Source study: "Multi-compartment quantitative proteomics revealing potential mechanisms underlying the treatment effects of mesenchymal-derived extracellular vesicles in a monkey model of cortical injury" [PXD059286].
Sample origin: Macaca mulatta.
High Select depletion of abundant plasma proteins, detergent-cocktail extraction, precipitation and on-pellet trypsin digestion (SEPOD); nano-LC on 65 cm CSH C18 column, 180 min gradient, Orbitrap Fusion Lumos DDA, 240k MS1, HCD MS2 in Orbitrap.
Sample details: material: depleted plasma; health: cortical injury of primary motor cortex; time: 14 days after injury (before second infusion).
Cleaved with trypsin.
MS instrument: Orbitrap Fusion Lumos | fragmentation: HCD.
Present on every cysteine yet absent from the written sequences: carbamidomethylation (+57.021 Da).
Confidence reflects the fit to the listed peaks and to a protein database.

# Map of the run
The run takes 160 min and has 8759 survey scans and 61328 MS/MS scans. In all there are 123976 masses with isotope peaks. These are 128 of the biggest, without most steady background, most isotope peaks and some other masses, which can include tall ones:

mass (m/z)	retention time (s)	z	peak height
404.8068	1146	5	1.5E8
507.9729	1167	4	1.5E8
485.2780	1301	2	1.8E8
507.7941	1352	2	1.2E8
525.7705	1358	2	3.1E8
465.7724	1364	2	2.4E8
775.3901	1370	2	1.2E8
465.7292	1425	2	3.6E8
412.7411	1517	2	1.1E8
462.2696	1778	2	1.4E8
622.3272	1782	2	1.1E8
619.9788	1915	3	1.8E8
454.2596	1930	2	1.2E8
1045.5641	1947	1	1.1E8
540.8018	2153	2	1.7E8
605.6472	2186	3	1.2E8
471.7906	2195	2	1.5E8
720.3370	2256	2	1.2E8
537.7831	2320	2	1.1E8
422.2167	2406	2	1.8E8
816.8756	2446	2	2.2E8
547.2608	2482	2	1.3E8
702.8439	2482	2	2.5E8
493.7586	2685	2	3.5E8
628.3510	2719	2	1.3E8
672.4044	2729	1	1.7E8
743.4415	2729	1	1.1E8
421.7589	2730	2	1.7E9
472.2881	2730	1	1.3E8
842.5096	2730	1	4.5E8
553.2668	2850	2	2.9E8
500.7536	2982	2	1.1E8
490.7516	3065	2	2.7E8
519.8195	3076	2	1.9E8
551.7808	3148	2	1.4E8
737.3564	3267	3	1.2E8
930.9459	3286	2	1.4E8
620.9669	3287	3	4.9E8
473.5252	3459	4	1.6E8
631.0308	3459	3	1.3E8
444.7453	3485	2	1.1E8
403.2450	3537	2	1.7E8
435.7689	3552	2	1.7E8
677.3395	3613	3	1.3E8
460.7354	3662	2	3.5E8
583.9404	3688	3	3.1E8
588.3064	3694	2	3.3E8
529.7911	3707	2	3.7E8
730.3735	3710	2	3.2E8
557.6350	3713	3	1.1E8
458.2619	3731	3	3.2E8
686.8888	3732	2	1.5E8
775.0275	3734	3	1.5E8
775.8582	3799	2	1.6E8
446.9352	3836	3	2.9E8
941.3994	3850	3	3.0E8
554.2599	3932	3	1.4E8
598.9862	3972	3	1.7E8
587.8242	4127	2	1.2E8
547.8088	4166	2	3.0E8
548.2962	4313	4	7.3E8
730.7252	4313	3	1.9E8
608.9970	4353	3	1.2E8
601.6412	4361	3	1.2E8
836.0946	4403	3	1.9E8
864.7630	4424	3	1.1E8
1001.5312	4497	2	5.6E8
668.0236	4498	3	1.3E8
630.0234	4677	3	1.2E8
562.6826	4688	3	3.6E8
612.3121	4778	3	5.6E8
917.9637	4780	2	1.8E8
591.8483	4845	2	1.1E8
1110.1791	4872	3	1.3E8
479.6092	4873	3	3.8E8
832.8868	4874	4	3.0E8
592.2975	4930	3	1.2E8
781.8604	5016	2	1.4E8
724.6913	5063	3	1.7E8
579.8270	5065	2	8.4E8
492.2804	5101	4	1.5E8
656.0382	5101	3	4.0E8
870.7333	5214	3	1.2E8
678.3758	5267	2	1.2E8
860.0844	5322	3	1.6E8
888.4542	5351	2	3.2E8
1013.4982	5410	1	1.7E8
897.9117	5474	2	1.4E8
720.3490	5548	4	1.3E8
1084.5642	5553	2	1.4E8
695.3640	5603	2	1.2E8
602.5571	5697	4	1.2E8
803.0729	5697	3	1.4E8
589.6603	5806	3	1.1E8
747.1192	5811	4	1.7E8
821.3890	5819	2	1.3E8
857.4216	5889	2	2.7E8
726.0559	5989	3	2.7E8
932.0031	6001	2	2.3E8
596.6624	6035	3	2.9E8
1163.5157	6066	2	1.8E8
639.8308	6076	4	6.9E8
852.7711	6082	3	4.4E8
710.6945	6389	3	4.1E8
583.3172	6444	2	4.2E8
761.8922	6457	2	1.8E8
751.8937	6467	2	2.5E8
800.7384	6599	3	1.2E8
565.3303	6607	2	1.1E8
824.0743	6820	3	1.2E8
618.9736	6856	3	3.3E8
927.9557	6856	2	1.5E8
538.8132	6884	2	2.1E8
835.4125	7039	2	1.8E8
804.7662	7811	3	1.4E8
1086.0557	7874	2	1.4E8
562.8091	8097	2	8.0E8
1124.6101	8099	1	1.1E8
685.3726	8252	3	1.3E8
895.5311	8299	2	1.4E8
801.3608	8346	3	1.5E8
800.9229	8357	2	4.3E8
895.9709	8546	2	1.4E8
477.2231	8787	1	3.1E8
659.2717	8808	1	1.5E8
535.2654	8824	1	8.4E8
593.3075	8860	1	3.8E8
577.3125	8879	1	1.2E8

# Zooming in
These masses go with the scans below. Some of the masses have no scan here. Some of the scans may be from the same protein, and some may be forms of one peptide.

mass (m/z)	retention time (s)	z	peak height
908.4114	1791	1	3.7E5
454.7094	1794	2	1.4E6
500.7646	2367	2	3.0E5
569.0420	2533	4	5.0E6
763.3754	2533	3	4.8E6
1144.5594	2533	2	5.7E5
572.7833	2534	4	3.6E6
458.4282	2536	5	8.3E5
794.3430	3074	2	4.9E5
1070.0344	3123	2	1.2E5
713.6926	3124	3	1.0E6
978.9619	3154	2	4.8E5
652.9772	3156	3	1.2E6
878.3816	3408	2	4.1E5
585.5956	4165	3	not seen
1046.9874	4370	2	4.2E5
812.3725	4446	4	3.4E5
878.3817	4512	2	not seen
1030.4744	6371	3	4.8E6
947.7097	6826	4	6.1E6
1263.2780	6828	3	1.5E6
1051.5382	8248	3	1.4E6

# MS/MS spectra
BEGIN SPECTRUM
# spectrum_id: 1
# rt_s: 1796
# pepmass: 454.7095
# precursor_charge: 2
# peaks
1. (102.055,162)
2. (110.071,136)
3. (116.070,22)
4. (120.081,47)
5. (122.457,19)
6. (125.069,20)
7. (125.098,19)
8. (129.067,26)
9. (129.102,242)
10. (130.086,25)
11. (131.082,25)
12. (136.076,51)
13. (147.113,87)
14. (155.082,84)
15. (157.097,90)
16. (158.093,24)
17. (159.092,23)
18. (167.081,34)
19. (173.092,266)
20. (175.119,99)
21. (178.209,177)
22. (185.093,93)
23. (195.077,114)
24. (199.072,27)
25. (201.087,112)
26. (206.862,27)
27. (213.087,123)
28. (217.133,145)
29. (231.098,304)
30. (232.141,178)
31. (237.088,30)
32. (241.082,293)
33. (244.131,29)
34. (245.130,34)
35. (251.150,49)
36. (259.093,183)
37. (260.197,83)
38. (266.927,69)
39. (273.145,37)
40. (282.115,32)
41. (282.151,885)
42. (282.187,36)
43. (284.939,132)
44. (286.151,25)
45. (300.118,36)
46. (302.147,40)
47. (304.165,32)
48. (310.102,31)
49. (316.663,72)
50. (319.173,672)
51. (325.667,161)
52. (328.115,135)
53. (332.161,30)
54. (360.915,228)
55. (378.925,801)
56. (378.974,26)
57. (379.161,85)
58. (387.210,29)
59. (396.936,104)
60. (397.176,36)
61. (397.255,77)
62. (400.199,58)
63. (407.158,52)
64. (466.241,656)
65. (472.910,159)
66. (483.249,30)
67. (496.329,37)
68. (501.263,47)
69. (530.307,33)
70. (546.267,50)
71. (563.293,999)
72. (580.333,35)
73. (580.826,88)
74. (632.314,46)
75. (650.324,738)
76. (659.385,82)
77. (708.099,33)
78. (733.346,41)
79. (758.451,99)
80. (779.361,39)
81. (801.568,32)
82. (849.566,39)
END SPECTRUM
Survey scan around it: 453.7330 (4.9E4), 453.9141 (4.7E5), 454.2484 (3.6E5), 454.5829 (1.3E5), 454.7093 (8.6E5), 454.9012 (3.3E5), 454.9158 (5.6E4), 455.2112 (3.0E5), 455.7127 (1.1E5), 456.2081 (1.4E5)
Interpretation: EESPFSGR
How sure: 99%
Protein: Fibrinogen beta chain (FGB, F6UZ87)
Peaks accounted for: 102.055 is a1 | 120.081 is imm F | 157.097 is internal SP-CO | 158.093 is y1-NH3 | 167.081 is internal SP-H2O | 175.119 is y1 | 185.093 is internal SP | 217.133 is internal PF-CO | 231.098 is a2 | 232.141 is y2 | 241.082 is b2-H2O | 245.130 is internal PF | 259.093 is b2 | 273.145 is y5-H2O^2 | 282.151 is y5^2 | 302.147 is y3-NH3 | 316.663 is y6-H2O^2 | 319.173 is y3 | 325.667 is y6^2 | 328.115 is b3-H2O | 332.161 is internal SPF | 466.241 is y4 | 546.267 is y5-NH3 | 563.293 is y5 | 632.314 is y6-H2O | 650.324 is y6 | 779.361 is y7

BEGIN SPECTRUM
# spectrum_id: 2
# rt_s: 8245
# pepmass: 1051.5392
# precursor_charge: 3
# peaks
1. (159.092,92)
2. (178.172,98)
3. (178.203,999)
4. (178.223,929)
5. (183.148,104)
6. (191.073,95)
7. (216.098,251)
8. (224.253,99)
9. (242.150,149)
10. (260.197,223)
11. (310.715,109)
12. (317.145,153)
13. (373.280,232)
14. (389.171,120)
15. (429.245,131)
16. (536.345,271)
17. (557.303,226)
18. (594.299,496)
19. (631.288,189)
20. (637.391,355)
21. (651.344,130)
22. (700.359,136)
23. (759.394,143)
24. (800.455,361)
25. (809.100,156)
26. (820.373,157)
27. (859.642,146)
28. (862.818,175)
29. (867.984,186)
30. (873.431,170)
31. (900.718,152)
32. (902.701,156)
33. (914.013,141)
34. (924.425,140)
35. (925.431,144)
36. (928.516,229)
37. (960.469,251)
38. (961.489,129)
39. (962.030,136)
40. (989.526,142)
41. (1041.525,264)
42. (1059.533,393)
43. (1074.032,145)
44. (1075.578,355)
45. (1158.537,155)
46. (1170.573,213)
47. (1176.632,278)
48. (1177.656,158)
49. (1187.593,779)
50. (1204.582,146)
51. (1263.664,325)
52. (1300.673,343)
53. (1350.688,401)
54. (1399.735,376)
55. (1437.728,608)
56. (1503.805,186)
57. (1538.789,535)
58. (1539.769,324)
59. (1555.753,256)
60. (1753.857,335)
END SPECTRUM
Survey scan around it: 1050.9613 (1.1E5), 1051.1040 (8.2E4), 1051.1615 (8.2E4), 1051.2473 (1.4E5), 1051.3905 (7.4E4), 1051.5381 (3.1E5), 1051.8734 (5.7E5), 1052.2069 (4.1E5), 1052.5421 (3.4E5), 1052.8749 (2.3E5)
Interpretation: SSVDELKNSVQIVSQTSSSTFQYTYLLK
How sure: 99%
Protein: Fibrinogen beta chain (FGB, F6UZ87)
Peaks accounted for: 216.098 is internal SQ | 242.150 is internal QI | 260.197 is y2 | 317.145 is internal SQT | 373.280 is y3 | 389.171 is b4 | 429.245 is internal KNSV | 536.345 is y4 | 594.299 is b11^2 | 631.288 is b6 | 637.391 is y5 | 759.394 is b7 | 800.455 is y6 | 873.431 is b8 | 928.516 is y7 | 960.469 is b9 | 1041.525 is b10-H2O | 1059.533 is b10 | 1075.578 is y8 | 1170.573 is b11-NH3 | 1176.632 is y9 | 1187.593 is b11 | 1263.664 is y10 | 1300.673 is b12 | 1350.688 is y11 | 1399.735 is b13 | 1437.728 is y12 | 1538.789 is y13 | 1753.857 is y15

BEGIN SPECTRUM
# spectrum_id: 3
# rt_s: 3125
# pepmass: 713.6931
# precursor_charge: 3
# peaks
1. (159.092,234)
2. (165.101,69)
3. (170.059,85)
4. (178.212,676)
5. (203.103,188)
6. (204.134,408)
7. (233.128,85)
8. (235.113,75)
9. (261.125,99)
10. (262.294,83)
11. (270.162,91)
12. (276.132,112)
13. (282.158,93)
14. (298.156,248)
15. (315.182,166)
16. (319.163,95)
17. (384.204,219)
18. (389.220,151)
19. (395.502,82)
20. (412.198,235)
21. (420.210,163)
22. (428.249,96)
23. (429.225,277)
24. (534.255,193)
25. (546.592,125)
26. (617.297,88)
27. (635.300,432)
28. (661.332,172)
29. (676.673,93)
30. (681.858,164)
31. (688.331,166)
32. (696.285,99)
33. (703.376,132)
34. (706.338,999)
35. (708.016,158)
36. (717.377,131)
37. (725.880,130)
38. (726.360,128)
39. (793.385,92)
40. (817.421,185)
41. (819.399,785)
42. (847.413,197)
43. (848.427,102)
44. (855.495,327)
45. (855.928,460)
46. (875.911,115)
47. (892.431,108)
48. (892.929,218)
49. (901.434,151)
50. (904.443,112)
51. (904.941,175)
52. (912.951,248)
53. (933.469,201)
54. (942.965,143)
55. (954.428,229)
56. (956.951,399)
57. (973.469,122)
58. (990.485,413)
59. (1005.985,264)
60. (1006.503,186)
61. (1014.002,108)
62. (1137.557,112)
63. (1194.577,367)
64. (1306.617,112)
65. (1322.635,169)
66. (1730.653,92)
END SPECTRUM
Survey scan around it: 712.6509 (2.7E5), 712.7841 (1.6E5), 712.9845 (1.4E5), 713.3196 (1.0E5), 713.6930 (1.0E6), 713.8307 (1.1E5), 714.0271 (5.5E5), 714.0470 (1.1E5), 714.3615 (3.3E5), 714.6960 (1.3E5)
Interpretation: KWNPYKQGFGNIATNTDGK
How sure: 99%
Protein: Fibrinogen beta chain (FGB, F6UZ87)
Peaks accounted for: 159.092 is imm W | 204.134 is y2 | 233.128 is internal PY-CO | 261.125 is internal PY | 298.156 is b2-NH3 | 315.182 is b2 | 319.163 is y3 | 389.220 is internal PYK | 412.198 is b3-NH3 | 420.210 is y4 | 429.225 is b3 | 534.255 is y5 | 617.297 is y6-H2O | 635.300 is y6 | 688.331 is y7-H2O | 706.338 is y7 | 708.016 is precursor-NH3^3 | 717.377 is b12^2 | 847.413 is y16-NH3^2 | 855.928 is y16^2 | 904.443 is y17-NH3^2 | 904.941 is y17-NH3^2 M+1 | 912.951 is y17^2 | 933.469 is y9 | 973.469 is y10-NH3 | 990.485 is y10 | 1005.985 is y18^2 | 1137.557 is y11 | 1194.577 is y12 | 1322.635 is y13

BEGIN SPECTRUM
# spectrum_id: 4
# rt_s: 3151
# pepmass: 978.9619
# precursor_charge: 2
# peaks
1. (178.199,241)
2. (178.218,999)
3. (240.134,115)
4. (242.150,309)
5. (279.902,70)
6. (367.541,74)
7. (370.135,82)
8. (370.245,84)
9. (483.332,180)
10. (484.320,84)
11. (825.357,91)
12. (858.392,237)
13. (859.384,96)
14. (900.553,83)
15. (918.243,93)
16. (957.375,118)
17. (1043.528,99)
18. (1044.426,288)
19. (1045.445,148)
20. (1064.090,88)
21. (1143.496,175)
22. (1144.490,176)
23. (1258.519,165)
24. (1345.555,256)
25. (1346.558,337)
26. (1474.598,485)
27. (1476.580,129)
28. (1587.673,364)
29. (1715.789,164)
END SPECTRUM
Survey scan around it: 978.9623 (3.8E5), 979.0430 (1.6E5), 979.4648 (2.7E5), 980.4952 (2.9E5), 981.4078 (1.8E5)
Interpretation: IQKLESDVSAQMEYCR
How sure: 99%
Protein: Fibrinogen beta chain (FGB, F6UZ87)
Peaks accounted for: 242.150 is b2 | 370.245 is b3 | 483.332 is b4 | 858.392 is y14^2 | 1044.426 is y8 | 1143.496 is y9 | 1144.490 is y9 M+1 | 1258.519 is y10 | 1345.555 is y11 | 1346.558 is y11 M+1 | 1474.598 is y12 | 1587.673 is y13 | 1715.789 is y14

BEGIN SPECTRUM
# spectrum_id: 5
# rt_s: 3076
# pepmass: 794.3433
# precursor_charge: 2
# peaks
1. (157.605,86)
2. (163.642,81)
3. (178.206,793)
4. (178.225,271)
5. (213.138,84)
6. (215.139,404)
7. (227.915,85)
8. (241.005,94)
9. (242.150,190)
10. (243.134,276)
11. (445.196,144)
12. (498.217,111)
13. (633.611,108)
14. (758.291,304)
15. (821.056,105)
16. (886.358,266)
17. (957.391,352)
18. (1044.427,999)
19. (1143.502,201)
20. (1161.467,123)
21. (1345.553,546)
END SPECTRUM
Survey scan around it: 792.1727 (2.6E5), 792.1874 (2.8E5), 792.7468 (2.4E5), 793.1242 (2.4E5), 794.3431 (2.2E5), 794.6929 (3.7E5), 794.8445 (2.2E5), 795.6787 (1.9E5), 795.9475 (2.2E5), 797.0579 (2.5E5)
Relative to scan 4, this peptide measures about 369.24 Da lighter. The peaks in common include that scan's y8, y9 and y11.
Interpretation: LESDVSAQMEYCR
How sure: 99%
Protein: Fibrinogen beta chain (FGB, F6UZ87)
Peaks accounted for: 215.139 is a2 | 243.134 is b2 | 445.196 is b4 | 498.217 is y3 | 758.291 is y5 | 886.358 is y6 | 957.391 is y7 | 1044.427 is y8 | 1143.502 is y9 | 1345.553 is y11

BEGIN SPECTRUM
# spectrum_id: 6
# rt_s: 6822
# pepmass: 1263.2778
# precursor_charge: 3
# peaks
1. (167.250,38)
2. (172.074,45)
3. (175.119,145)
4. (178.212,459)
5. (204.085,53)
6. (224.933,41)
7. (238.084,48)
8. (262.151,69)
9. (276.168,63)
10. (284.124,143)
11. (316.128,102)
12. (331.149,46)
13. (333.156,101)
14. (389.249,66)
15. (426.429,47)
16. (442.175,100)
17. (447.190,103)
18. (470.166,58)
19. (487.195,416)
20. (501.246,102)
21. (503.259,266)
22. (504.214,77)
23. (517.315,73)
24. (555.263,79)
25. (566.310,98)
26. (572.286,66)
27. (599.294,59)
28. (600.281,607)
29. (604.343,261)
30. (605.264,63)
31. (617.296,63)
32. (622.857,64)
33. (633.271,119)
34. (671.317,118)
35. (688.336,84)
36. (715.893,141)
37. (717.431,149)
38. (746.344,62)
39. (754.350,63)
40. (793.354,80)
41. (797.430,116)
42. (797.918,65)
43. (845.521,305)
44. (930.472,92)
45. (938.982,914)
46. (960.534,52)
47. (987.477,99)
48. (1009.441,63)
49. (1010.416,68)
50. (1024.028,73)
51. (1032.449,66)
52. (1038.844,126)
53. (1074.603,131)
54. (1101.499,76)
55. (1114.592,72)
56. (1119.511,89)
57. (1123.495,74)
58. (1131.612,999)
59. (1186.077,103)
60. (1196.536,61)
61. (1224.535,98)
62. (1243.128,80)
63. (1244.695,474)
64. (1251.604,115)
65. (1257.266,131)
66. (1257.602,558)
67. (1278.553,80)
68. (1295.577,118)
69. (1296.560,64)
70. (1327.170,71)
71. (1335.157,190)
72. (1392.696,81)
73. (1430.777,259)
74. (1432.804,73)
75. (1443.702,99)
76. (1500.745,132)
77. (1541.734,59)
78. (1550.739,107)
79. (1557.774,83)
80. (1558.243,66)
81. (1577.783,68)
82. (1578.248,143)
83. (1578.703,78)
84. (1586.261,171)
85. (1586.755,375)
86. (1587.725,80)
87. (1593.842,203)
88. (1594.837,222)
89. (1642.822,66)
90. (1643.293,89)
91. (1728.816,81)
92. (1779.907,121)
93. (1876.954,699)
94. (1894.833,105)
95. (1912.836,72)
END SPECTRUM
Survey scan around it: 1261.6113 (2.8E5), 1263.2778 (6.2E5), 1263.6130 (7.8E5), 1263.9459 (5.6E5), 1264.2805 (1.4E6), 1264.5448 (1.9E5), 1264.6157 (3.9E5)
Interpretation: QGFGNIATNTDGKNYCGLPGEYWLGNDKISQLTR
How sure: 99%
Protein: Fibrinogen beta chain (FGB, F6UZ87)
Peaks accounted for: 172.074 is internal GN | 175.119 is y1 | 276.168 is y2 | 284.124 is internal PGE | 316.128 is b3-NH3 | 333.156 is b3 | 389.249 is y3 | 447.190 is internal PGEY | 487.195 is b5-NH3 | 504.214 is b5 | 517.315 is y4 | 566.310 is y10^2 | 599.294 is b6-H2O | 600.281 is b6-NH3 | 604.343 is y5 | 617.296 is b6 | 622.857 is y11^2 | 633.271 is internal PGEYW | 671.317 is b7-NH3 | 688.336 is b7 | 715.893 is y12^2 | 717.431 is y6 | 797.430 is y13^2 | 845.521 is y7 | 930.472 is y16-NH3^2 | 938.982 is y16^2 | 960.534 is y8 | 1024.028 is y18^2 | 1074.603 is y9 | 1101.499 is b11-H2O | 1114.592 is y10-NH3 | 1119.511 is b11 | 1131.612 is y10 | 1244.695 is y11 | 1257.266 is precursor-H2O^3 | 1257.602 is precursor-NH3^3 | 1335.157 is y23^2 | 1392.696 is y24^2 | 1430.777 is y12 | 1541.734 is y27-H2O^2 | 1550.739 is y27^2 | 1586.261 is y28^2 | 1586.755 is y28^2 M+1 | 1593.842 is y13 | 1594.837 is y13 M+1 | 1642.822 is y29^2 | 1779.907 is y15 | 1876.954 is y16 | 1894.833 is b18-NH3

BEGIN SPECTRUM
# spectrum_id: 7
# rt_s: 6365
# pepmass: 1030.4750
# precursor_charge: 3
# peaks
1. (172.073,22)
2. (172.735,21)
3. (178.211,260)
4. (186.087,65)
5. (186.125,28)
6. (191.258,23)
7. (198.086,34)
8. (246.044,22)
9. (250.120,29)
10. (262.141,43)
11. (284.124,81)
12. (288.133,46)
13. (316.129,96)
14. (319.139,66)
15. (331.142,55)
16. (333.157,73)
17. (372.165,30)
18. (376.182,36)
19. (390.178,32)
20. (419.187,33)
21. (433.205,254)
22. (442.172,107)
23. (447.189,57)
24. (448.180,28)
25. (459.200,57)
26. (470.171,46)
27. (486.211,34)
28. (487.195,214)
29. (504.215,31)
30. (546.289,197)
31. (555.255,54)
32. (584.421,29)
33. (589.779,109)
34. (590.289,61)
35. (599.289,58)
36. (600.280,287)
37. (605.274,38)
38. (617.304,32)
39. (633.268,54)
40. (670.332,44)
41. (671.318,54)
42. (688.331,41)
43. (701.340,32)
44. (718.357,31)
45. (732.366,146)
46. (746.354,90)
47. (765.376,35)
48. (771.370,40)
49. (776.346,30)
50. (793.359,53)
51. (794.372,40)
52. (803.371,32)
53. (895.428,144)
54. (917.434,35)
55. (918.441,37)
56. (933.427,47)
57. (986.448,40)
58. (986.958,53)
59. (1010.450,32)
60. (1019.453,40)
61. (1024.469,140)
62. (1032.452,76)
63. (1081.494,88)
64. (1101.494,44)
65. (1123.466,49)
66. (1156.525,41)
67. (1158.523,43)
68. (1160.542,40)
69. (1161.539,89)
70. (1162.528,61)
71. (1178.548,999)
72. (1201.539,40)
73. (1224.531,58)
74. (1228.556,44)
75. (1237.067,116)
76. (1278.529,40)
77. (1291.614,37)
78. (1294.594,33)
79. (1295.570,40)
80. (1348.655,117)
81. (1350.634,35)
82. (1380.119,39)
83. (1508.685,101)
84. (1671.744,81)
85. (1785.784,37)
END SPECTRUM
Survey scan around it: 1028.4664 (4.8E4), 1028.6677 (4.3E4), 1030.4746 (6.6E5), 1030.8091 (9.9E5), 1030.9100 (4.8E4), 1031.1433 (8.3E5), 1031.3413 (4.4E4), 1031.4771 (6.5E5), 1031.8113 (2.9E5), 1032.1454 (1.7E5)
Against scan 6, this peptide measures about 698.41 Da lighter. Shared peaks include that scan's b3, b5, b6 and b7. Moved by the same mass: that scan's y10 to 433.205 (y4 here), y11 to 546.289 (y5 here), y12 to 732.366 (y6 here), y13 to 895.428 (y7 here), y15 to 1081.494 (y9 here).
Interpretation: QGFGNIATNTDGKNYCGLPGEYWLGNDK
How sure: 99%
Protein: Fibrinogen beta chain (FGB, F6UZ87)
Peaks accounted for: 172.073 is internal GN | 186.087 is b2 | 186.125 is internal GK | 262.141 is y2 | 284.124 is internal PGE | 316.129 is b3-NH3 | 319.139 is internal FGN | 331.142 is internal CGL | 333.157 is b3 | 372.165 is b4-H2O | 376.182 is y3 | 390.178 is b4 | 433.205 is y4 | 447.189 is internal PGEY | 486.211 is b5-H2O | 487.195 is b5-NH3 | 504.215 is b5 | 546.289 is y5 | 589.779 is y10^2 | 599.289 is b6-H2O | 600.280 is b6-NH3 | 617.304 is b6 | 633.268 is internal PGEYW | 670.332 is b7-H2O | 671.318 is b7-NH3 | 688.331 is b7 | 732.366 is y6 | 746.354 is internal PGEYWL | 771.370 is b8-H2O | 895.428 is y7 | 1024.469 is y8 | 1081.494 is y9 | 1101.494 is b11-H2O | 1158.523 is b12-H2O | 1160.542 is y10-H2O | 1161.539 is y10-NH3 | 1178.548 is y10 | 1201.539 is y21^2 | 1228.556 is y22-NH3^2 | 1237.067 is y22^2 | 1291.614 is y11 | 1348.655 is y12 | 1350.634 is y24^2 | 1508.685 is y13 | 1671.744 is y14 | 1785.784 is y15

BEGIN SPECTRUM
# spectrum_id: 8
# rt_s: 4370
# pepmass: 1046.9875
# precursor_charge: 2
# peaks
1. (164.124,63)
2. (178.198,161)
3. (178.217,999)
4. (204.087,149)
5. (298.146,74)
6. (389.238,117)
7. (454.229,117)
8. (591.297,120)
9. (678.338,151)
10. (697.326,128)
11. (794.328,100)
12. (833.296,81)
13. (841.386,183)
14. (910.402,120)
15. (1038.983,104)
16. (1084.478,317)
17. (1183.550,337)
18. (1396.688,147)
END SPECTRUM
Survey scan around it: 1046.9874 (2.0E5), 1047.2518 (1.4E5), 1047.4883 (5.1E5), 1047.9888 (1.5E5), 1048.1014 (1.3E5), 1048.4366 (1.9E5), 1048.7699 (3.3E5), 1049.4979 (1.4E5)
Interpretation: (pyro)-QVKDNENVVNEYSSDLEK
How sure: 90%
Protein: Fibrinogen beta chain (FGB, F6UZ87)
Peaks accounted for: 389.238 is y3 | 454.229 is b4 | 591.297 is y5 | 678.338 is y6 | 697.326 is b6 | 794.328 is b7-NH3 | 841.386 is y7 | 1084.478 is y9 | 1183.550 is y10

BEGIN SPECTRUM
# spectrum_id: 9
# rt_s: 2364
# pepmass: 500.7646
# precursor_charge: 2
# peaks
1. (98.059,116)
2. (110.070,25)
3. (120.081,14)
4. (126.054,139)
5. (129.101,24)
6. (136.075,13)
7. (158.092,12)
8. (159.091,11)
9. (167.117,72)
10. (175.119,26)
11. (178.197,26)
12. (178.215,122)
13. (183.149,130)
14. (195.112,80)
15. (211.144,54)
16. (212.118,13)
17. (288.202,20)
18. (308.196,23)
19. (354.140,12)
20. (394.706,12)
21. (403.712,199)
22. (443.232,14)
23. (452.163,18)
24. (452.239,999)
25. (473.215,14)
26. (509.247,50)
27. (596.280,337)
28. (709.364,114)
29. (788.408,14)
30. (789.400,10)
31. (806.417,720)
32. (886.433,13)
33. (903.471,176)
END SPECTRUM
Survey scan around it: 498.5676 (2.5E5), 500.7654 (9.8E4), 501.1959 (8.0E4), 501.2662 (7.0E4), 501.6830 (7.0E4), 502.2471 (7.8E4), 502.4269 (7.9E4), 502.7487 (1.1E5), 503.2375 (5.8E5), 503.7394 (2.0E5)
Interpretation: PPPISGGGYR
How sure: 99%
Protein: Fibrinogen beta chain (FGB, F6UZ87)
Peaks accounted for: 136.075 is imm Y | 158.092 is y1-NH3 | 167.117 is a2 | 175.119 is y1 | 183.149 is internal PI-CO | 195.112 is b2 | 211.144 is internal PI | 308.196 is internal PPI | 394.706 is y8-H2O^2 | 403.712 is y8^2 | 443.232 is y9-H2O^2 | 452.239 is y9^2 | 509.247 is y5 | 596.280 is y6 | 709.364 is y7 | 788.408 is y8-H2O | 806.417 is y8 | 903.471 is y9

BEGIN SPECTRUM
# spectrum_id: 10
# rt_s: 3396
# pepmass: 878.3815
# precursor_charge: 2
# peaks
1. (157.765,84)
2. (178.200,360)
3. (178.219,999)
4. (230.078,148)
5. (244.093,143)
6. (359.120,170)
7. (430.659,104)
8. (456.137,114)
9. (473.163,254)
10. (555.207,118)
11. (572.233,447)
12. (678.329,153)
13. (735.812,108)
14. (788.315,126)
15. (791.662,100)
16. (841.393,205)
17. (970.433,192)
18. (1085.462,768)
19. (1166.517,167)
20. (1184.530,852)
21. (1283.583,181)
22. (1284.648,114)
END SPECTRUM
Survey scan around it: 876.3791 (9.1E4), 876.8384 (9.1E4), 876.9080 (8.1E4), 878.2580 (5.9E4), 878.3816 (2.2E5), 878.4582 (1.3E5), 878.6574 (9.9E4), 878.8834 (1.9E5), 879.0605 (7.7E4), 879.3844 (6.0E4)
Interpretation: DNENVVN(deam)EYSSDLEK
How sure: 99%
Protein: Fibrinogen beta chain (FGB, F6UZ87)
Peaks accounted for: 230.078 is b2 | 244.093 is internal NE | 359.120 is b3 | 456.137 is b4-NH3 | 473.163 is b4 | 555.207 is b5-NH3 | 572.233 is b5 | 678.329 is y6 | 841.393 is y7 | 970.433 is y8 | 1085.462 is y9 | 1166.517 is y10-H2O | 1184.530 is y10

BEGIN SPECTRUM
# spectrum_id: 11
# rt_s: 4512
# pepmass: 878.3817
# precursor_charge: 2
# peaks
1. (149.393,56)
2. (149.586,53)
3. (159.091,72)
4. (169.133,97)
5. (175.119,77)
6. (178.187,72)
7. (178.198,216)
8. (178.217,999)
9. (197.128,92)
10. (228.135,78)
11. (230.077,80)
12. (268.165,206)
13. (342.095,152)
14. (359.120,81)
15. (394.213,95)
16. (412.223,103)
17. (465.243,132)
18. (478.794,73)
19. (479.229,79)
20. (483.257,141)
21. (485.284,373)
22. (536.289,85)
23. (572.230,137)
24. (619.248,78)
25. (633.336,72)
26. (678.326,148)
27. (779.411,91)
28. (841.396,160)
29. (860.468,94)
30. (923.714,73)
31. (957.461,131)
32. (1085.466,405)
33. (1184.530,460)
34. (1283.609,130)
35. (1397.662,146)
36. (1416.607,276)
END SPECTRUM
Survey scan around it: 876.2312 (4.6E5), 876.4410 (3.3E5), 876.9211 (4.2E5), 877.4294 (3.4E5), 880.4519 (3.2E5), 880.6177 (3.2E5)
Same precursor as scan 10, but 19 min later. The peaks in common include scan 10's b2, b3, b5, y6, y7, y9 and y10.
Interpretation: DNENVVN(deam)EYSSDLEK
How sure: 95%
Protein: Fibrinogen beta chain (FGB, F6UZ87)
Peaks accounted for: 230.077 is b2 | 342.095 is b3-NH3 | 359.120 is b3 | 572.230 is b5 | 678.326 is y6 | 841.396 is y7 | 1085.466 is y9 | 1184.530 is y10 | 1283.609 is y11 | 1397.662 is y12

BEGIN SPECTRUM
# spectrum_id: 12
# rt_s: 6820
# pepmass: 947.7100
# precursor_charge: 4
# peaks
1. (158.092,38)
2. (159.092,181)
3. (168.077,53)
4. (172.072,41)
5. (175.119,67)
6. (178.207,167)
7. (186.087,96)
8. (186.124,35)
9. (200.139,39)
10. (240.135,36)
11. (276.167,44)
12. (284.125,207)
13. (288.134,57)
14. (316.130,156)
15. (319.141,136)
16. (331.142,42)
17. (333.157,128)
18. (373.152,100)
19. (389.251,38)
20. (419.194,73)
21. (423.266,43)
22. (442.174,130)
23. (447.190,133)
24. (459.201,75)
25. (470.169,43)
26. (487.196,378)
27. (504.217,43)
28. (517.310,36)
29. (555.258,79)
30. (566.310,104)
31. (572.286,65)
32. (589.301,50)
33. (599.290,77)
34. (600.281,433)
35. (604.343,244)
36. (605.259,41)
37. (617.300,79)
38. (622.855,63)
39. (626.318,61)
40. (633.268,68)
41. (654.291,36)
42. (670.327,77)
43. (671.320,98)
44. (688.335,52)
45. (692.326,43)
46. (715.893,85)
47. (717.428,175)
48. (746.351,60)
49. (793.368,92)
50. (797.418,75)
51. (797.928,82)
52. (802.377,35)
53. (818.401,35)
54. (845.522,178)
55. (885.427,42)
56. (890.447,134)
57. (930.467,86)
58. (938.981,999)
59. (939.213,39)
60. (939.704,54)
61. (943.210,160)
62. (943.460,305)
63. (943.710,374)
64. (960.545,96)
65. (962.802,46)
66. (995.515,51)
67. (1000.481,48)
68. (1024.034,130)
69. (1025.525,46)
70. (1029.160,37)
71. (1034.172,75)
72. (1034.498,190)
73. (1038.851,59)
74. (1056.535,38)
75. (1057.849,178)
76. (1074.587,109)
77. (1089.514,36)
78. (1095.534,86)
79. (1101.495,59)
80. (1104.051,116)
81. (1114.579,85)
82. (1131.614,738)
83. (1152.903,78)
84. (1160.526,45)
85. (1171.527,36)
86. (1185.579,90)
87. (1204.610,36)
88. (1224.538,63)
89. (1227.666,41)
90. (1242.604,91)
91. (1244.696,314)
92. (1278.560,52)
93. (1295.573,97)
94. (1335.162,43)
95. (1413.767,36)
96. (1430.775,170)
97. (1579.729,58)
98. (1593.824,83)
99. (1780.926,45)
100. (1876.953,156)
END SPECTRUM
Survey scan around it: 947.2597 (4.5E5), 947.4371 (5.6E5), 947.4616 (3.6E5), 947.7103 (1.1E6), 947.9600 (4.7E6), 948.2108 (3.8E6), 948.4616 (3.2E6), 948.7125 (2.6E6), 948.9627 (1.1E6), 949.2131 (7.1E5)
Same neutral mass as scan 6, in a different charge state and at about the same time. Shared peaks include that scan's y12, y12^2, y13, y13^2, y16, y16^2, y18^2 and y23^2.
Interpretation: QGFGNIATNTDGKNYCGLPGEYWLGNDKISQLTR
How sure: 99%
Protein: Fibrinogen beta chain (FGB, F6UZ87)
Peaks accounted for: 158.092 is a2 | 159.092 is imm W | 168.077 is b2-H2O | 172.072 is internal GN | 175.119 is y1 | 186.087 is b2 | 186.124 is y3-H2O^2 | 276.167 is y2 | 284.125 is internal PGE | 316.130 is b3-NH3 | 319.141 is internal FGN | 331.142 is internal CGL | 333.157 is b3 | 373.152 is b4-NH3 | 389.251 is y3 | 423.266 is y7^2 | 447.190 is internal PGEY | 487.196 is b5-NH3 | 504.217 is b5 | 517.310 is y4 | 566.310 is y10^2 | 599.290 is b6-H2O | 600.281 is b6-NH3 | 604.343 is y5 | 617.300 is b6 | 622.855 is y11^2 | 626.318 is y16^3 | 633.268 is internal PGEYW | 670.327 is b7-H2O | 671.320 is b7-NH3 | 688.335 is b7 | 715.893 is y12^2 | 717.428 is y6 | 746.351 is internal PGEYWL | 797.418 is y13^2 | 845.522 is y7 | 885.427 is b9-H2O | 890.447 is y15^2 | 930.467 is y16-NH3^2 | 938.981 is y16^2 | 943.210 is precursor-H2O^4 | 943.460 is precursor-NH3^4 | 943.710 is precursor-NH3^4 M+1 | 960.545 is y8 | 995.515 is y17^2 | 1000.481 is y26^3 | 1024.034 is y18^2 | 1034.172 is y27^3 | 1034.498 is y27^3 M+1 | 1057.849 is y28^3 | 1074.587 is y9 | 1095.534 is y29^3 | 1101.495 is b11-H2O | 1104.051 is y19^2 | 1114.579 is y10-NH3 | 1131.614 is y10 | 1185.579 is y20^2 | 1227.666 is y11-NH3 | 1242.604 is y21^2 | 1244.696 is y11 | 1335.162 is y23^2 | 1413.767 is y12-NH3 | 1430.775 is y12 | 1593.824 is y13 | 1876.953 is y16

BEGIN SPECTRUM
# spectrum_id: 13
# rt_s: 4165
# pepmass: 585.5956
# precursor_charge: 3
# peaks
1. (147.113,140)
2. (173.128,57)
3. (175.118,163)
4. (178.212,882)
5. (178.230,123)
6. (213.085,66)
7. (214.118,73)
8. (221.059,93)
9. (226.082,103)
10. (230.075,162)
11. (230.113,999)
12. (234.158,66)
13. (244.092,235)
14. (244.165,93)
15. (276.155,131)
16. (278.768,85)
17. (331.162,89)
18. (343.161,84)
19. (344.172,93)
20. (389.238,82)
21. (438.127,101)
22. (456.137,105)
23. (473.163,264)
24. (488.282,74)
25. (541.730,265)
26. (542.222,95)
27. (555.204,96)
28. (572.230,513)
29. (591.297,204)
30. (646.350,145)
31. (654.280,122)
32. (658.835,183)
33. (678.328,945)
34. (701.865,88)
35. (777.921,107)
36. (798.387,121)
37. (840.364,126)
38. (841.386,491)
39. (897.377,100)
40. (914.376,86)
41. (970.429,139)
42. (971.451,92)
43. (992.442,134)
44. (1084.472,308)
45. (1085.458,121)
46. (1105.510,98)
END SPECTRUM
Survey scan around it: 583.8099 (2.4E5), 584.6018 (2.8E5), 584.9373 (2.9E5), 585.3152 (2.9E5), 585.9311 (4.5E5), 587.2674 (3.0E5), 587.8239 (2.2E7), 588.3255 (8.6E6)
Relative to scan 10, this peptide measures about 0.98 Da lighter. Recurring here: that scan's b2, b4, b5, y6, y7 and y8. Shifted by that mass: scan 10's y9 to 1084.472.
Interpretation: DNENVVNEYSSDLEK
How sure: 99%
Protein: Fibrinogen beta chain (FGB, F6UZ87)
Peaks accounted for: 147.113 is y1 | 214.118 is internal NV | 226.082 is internal NE-H2O | 230.075 is b2 | 244.092 is internal NE | 276.155 is y2 | 343.161 is internal ENV | 389.238 is y3 | 456.137 is b4-NH3 | 473.163 is b4 | 555.204 is b5-NH3 | 572.230 is b5 | 591.297 is y5 | 654.280 is b6-NH3 | 678.328 is y6 | 841.386 is y7 | 914.376 is b8 | 970.429 is y8 | 1084.472 is y9

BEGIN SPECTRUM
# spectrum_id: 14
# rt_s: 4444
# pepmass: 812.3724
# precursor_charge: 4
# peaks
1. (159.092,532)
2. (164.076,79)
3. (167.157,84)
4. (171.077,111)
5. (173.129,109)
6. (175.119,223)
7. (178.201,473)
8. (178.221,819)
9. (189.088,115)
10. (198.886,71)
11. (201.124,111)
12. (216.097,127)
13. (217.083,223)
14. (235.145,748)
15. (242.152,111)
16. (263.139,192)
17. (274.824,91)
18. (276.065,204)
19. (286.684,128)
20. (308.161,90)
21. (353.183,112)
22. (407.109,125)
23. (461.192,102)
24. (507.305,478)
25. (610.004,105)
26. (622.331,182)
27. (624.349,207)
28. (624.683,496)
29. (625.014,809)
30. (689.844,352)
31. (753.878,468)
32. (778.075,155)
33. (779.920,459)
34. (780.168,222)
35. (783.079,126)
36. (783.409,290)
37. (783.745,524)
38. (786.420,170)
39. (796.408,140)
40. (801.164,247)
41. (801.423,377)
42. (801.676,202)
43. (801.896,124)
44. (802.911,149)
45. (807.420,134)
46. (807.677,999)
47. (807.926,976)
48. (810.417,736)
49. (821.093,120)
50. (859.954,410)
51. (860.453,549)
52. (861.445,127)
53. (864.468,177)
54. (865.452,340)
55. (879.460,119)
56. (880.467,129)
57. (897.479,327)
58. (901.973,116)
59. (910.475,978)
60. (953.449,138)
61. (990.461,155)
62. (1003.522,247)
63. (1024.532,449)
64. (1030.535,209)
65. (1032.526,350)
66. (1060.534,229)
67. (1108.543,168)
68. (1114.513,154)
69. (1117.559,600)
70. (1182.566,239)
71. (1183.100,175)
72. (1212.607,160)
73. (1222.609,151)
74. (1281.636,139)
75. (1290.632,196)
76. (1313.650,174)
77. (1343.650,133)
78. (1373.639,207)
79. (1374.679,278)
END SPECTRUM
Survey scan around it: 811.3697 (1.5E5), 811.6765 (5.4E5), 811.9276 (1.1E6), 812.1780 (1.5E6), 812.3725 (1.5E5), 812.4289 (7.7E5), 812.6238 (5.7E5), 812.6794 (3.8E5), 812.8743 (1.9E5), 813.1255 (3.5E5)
Interpretation: VYCDMNTENGGWTVIQNRQDGSVDFGRK
How sure: 90%
Protein: Fibrinogen beta chain (FGB, F6UZ87)
Peaks accounted for: 159.092 is imm W | 235.145 is a2 | 263.139 is b2 | 407.109 is internal CDM | 507.305 is y4 | 622.331 is y5 | 689.844 is y12^2 | 753.878 is y13^2 | 801.423 is y14-H2O^2 | 801.896 is y14-NH3^2 | 810.417 is y14^2 | 859.954 is y15^2 | 860.453 is y15^2 M+1 | 865.452 is y8 | 901.973 is y16-NH3^2 | 910.475 is y16^2 | 1003.522 is y17^2 | 1060.534 is y19^2 | 1108.543 is y10 | 1117.559 is y20^2

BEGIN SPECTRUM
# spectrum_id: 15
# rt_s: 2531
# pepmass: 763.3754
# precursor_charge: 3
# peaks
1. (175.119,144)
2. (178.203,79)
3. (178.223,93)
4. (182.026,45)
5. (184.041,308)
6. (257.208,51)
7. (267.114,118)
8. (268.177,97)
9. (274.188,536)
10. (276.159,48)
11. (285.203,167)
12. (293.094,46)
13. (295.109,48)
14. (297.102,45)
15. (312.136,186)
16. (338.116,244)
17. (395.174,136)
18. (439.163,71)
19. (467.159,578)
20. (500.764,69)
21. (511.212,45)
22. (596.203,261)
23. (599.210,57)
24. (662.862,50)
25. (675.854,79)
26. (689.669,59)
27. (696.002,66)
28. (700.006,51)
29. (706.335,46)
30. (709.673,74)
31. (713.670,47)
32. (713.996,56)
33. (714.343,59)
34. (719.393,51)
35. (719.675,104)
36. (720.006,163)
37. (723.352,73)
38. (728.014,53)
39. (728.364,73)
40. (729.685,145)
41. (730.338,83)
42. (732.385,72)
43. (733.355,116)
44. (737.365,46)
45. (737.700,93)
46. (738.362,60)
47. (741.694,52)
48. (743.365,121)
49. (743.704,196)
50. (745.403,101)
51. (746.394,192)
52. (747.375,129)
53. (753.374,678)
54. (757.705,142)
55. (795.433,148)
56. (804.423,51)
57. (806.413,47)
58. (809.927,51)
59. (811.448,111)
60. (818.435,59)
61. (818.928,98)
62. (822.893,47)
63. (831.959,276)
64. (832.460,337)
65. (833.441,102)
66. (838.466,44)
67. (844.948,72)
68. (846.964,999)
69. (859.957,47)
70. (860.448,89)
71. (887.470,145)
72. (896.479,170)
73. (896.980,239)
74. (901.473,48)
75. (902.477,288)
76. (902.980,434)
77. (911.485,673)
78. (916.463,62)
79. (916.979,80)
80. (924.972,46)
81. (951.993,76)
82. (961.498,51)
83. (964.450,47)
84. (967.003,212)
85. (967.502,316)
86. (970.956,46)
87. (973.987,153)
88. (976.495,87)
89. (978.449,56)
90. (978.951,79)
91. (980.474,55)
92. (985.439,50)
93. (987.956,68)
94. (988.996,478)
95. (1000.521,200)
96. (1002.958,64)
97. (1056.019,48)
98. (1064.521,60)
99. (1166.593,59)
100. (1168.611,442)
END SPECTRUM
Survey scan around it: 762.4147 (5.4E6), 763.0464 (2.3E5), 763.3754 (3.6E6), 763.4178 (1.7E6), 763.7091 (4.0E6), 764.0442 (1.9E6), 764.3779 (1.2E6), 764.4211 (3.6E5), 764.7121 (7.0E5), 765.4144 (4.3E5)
Interpretation: KREEAPSLRPAPPPISGGGYR with an iron(III) ion in place of three protons (+52.911 Da) (unlocalised)
How sure: 90%
Protein: Fibrinogen beta chain (FGB, F6UZ87)
Peaks accounted for: 175.119 is y1 | 257.208 is a2 | 268.177 is b2-NH3 | 285.203 is b2 | 439.163 is a3 | 467.159 is b3 | 500.764 is y10^2 | 596.203 is b4 | 662.862 is y13^2 | 719.393 is y14^2 | 757.705 is precursor-NH3^3 | 806.413 is y8 | 811.448 is y16^2 | 846.964 is y17^2 | 902.477 is y18-H2O^2 | 902.980 is y18-NH3^2 | 911.485 is y18^2 | 1000.521 is y10 | 1168.611 is y12

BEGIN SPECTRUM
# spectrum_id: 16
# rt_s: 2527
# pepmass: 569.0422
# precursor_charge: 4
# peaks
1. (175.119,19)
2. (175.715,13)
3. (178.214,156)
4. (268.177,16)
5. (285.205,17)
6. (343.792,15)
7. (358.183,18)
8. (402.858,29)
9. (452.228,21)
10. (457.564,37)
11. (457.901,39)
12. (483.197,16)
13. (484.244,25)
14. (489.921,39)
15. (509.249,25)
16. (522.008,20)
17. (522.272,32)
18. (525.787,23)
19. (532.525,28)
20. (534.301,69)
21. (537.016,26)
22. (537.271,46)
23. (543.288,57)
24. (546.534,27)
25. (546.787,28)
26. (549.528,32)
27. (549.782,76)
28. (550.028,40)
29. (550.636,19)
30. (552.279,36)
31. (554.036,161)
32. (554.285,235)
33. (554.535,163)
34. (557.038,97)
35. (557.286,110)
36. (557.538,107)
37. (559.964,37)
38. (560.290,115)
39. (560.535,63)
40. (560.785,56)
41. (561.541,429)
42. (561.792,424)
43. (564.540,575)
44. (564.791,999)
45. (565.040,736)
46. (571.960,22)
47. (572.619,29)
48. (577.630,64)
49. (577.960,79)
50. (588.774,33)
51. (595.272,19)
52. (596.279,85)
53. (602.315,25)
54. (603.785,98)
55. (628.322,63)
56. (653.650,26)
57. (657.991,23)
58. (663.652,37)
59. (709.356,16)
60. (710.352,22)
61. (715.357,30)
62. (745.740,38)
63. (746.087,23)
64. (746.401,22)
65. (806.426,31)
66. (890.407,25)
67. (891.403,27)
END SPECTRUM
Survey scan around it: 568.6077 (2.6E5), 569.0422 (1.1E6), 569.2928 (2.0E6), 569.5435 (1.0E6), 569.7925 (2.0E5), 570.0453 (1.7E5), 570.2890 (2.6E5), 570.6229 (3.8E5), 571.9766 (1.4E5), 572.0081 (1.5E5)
Interpretation: unassigned

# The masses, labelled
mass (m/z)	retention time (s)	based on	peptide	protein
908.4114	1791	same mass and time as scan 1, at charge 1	EESPFSGR	FGB
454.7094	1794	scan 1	EESPFSGR	FGB
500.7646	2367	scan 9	PPPISGGGYR	FGB
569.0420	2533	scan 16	unknown	-
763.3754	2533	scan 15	KREEAPSLRPAPPPISGGGYR, carrying an iron(III) ion in place of three protons (+52.911 Da) at an undetermined site	FGB
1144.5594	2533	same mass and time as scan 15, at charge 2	KREEAPSLRPAPPPISGGGYR + an iron(III) ion in place of three protons (+52.911 Da) (site open)	FGB
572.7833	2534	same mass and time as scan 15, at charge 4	KREEAPSLRPAPPPISGGGYR + an iron(III) ion in place of three protons (+52.911 Da) (site open)	FGB
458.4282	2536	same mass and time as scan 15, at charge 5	KREEAPSLRPAPPPISGGGYR + an iron(III) ion in place of three protons (+52.911 Da) (site open)	FGB
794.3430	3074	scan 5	LESDVSAQMEYCR	FGB
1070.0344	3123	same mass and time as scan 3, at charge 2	KWNPYKQGFGNIATNTDGK	FGB
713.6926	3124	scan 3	KWNPYKQGFGNIATNTDGK	FGB
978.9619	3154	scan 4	IQKLESDVSAQMEYCR	FGB
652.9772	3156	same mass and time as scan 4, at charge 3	IQKLESDVSAQMEYCR	FGB
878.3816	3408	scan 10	DNENVVN(deam)EYSSDLEK	FGB
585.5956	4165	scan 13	DNENVVNEYSSDLEK	FGB
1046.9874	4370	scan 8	(pyro)-QVKDNENVVNEYSSDLEK	FGB
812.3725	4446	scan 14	VYCDMNTENGGWTVIQNRQDGSVDFGRK	FGB
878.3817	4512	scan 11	DNENVVN(deam)EYSSDLEK	FGB
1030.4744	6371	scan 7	QGFGNIATNTDGKNYCGLPGEYWLGNDK	FGB
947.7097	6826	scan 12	QGFGNIATNTDGKNYCGLPGEYWLGNDKISQLTR	FGB
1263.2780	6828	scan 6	QGFGNIATNTDGKNYCGLPGEYWLGNDKISQLTR	FGB
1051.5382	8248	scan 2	SSVDELKNSVQIVSQTSSSTFQYTYLLK	FGB

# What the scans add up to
- Scans 1, 2, 3, 4, 5, 6, 7, 8, 9, 10, 11, 12, 13, 14 and 15: 12 peptides of Fibrinogen beta chain (FGB, F6UZ87). These scans cover residues 37-44, 52-72, 125-152, 161-178, 209-224 and 268-334 of its 491 residues.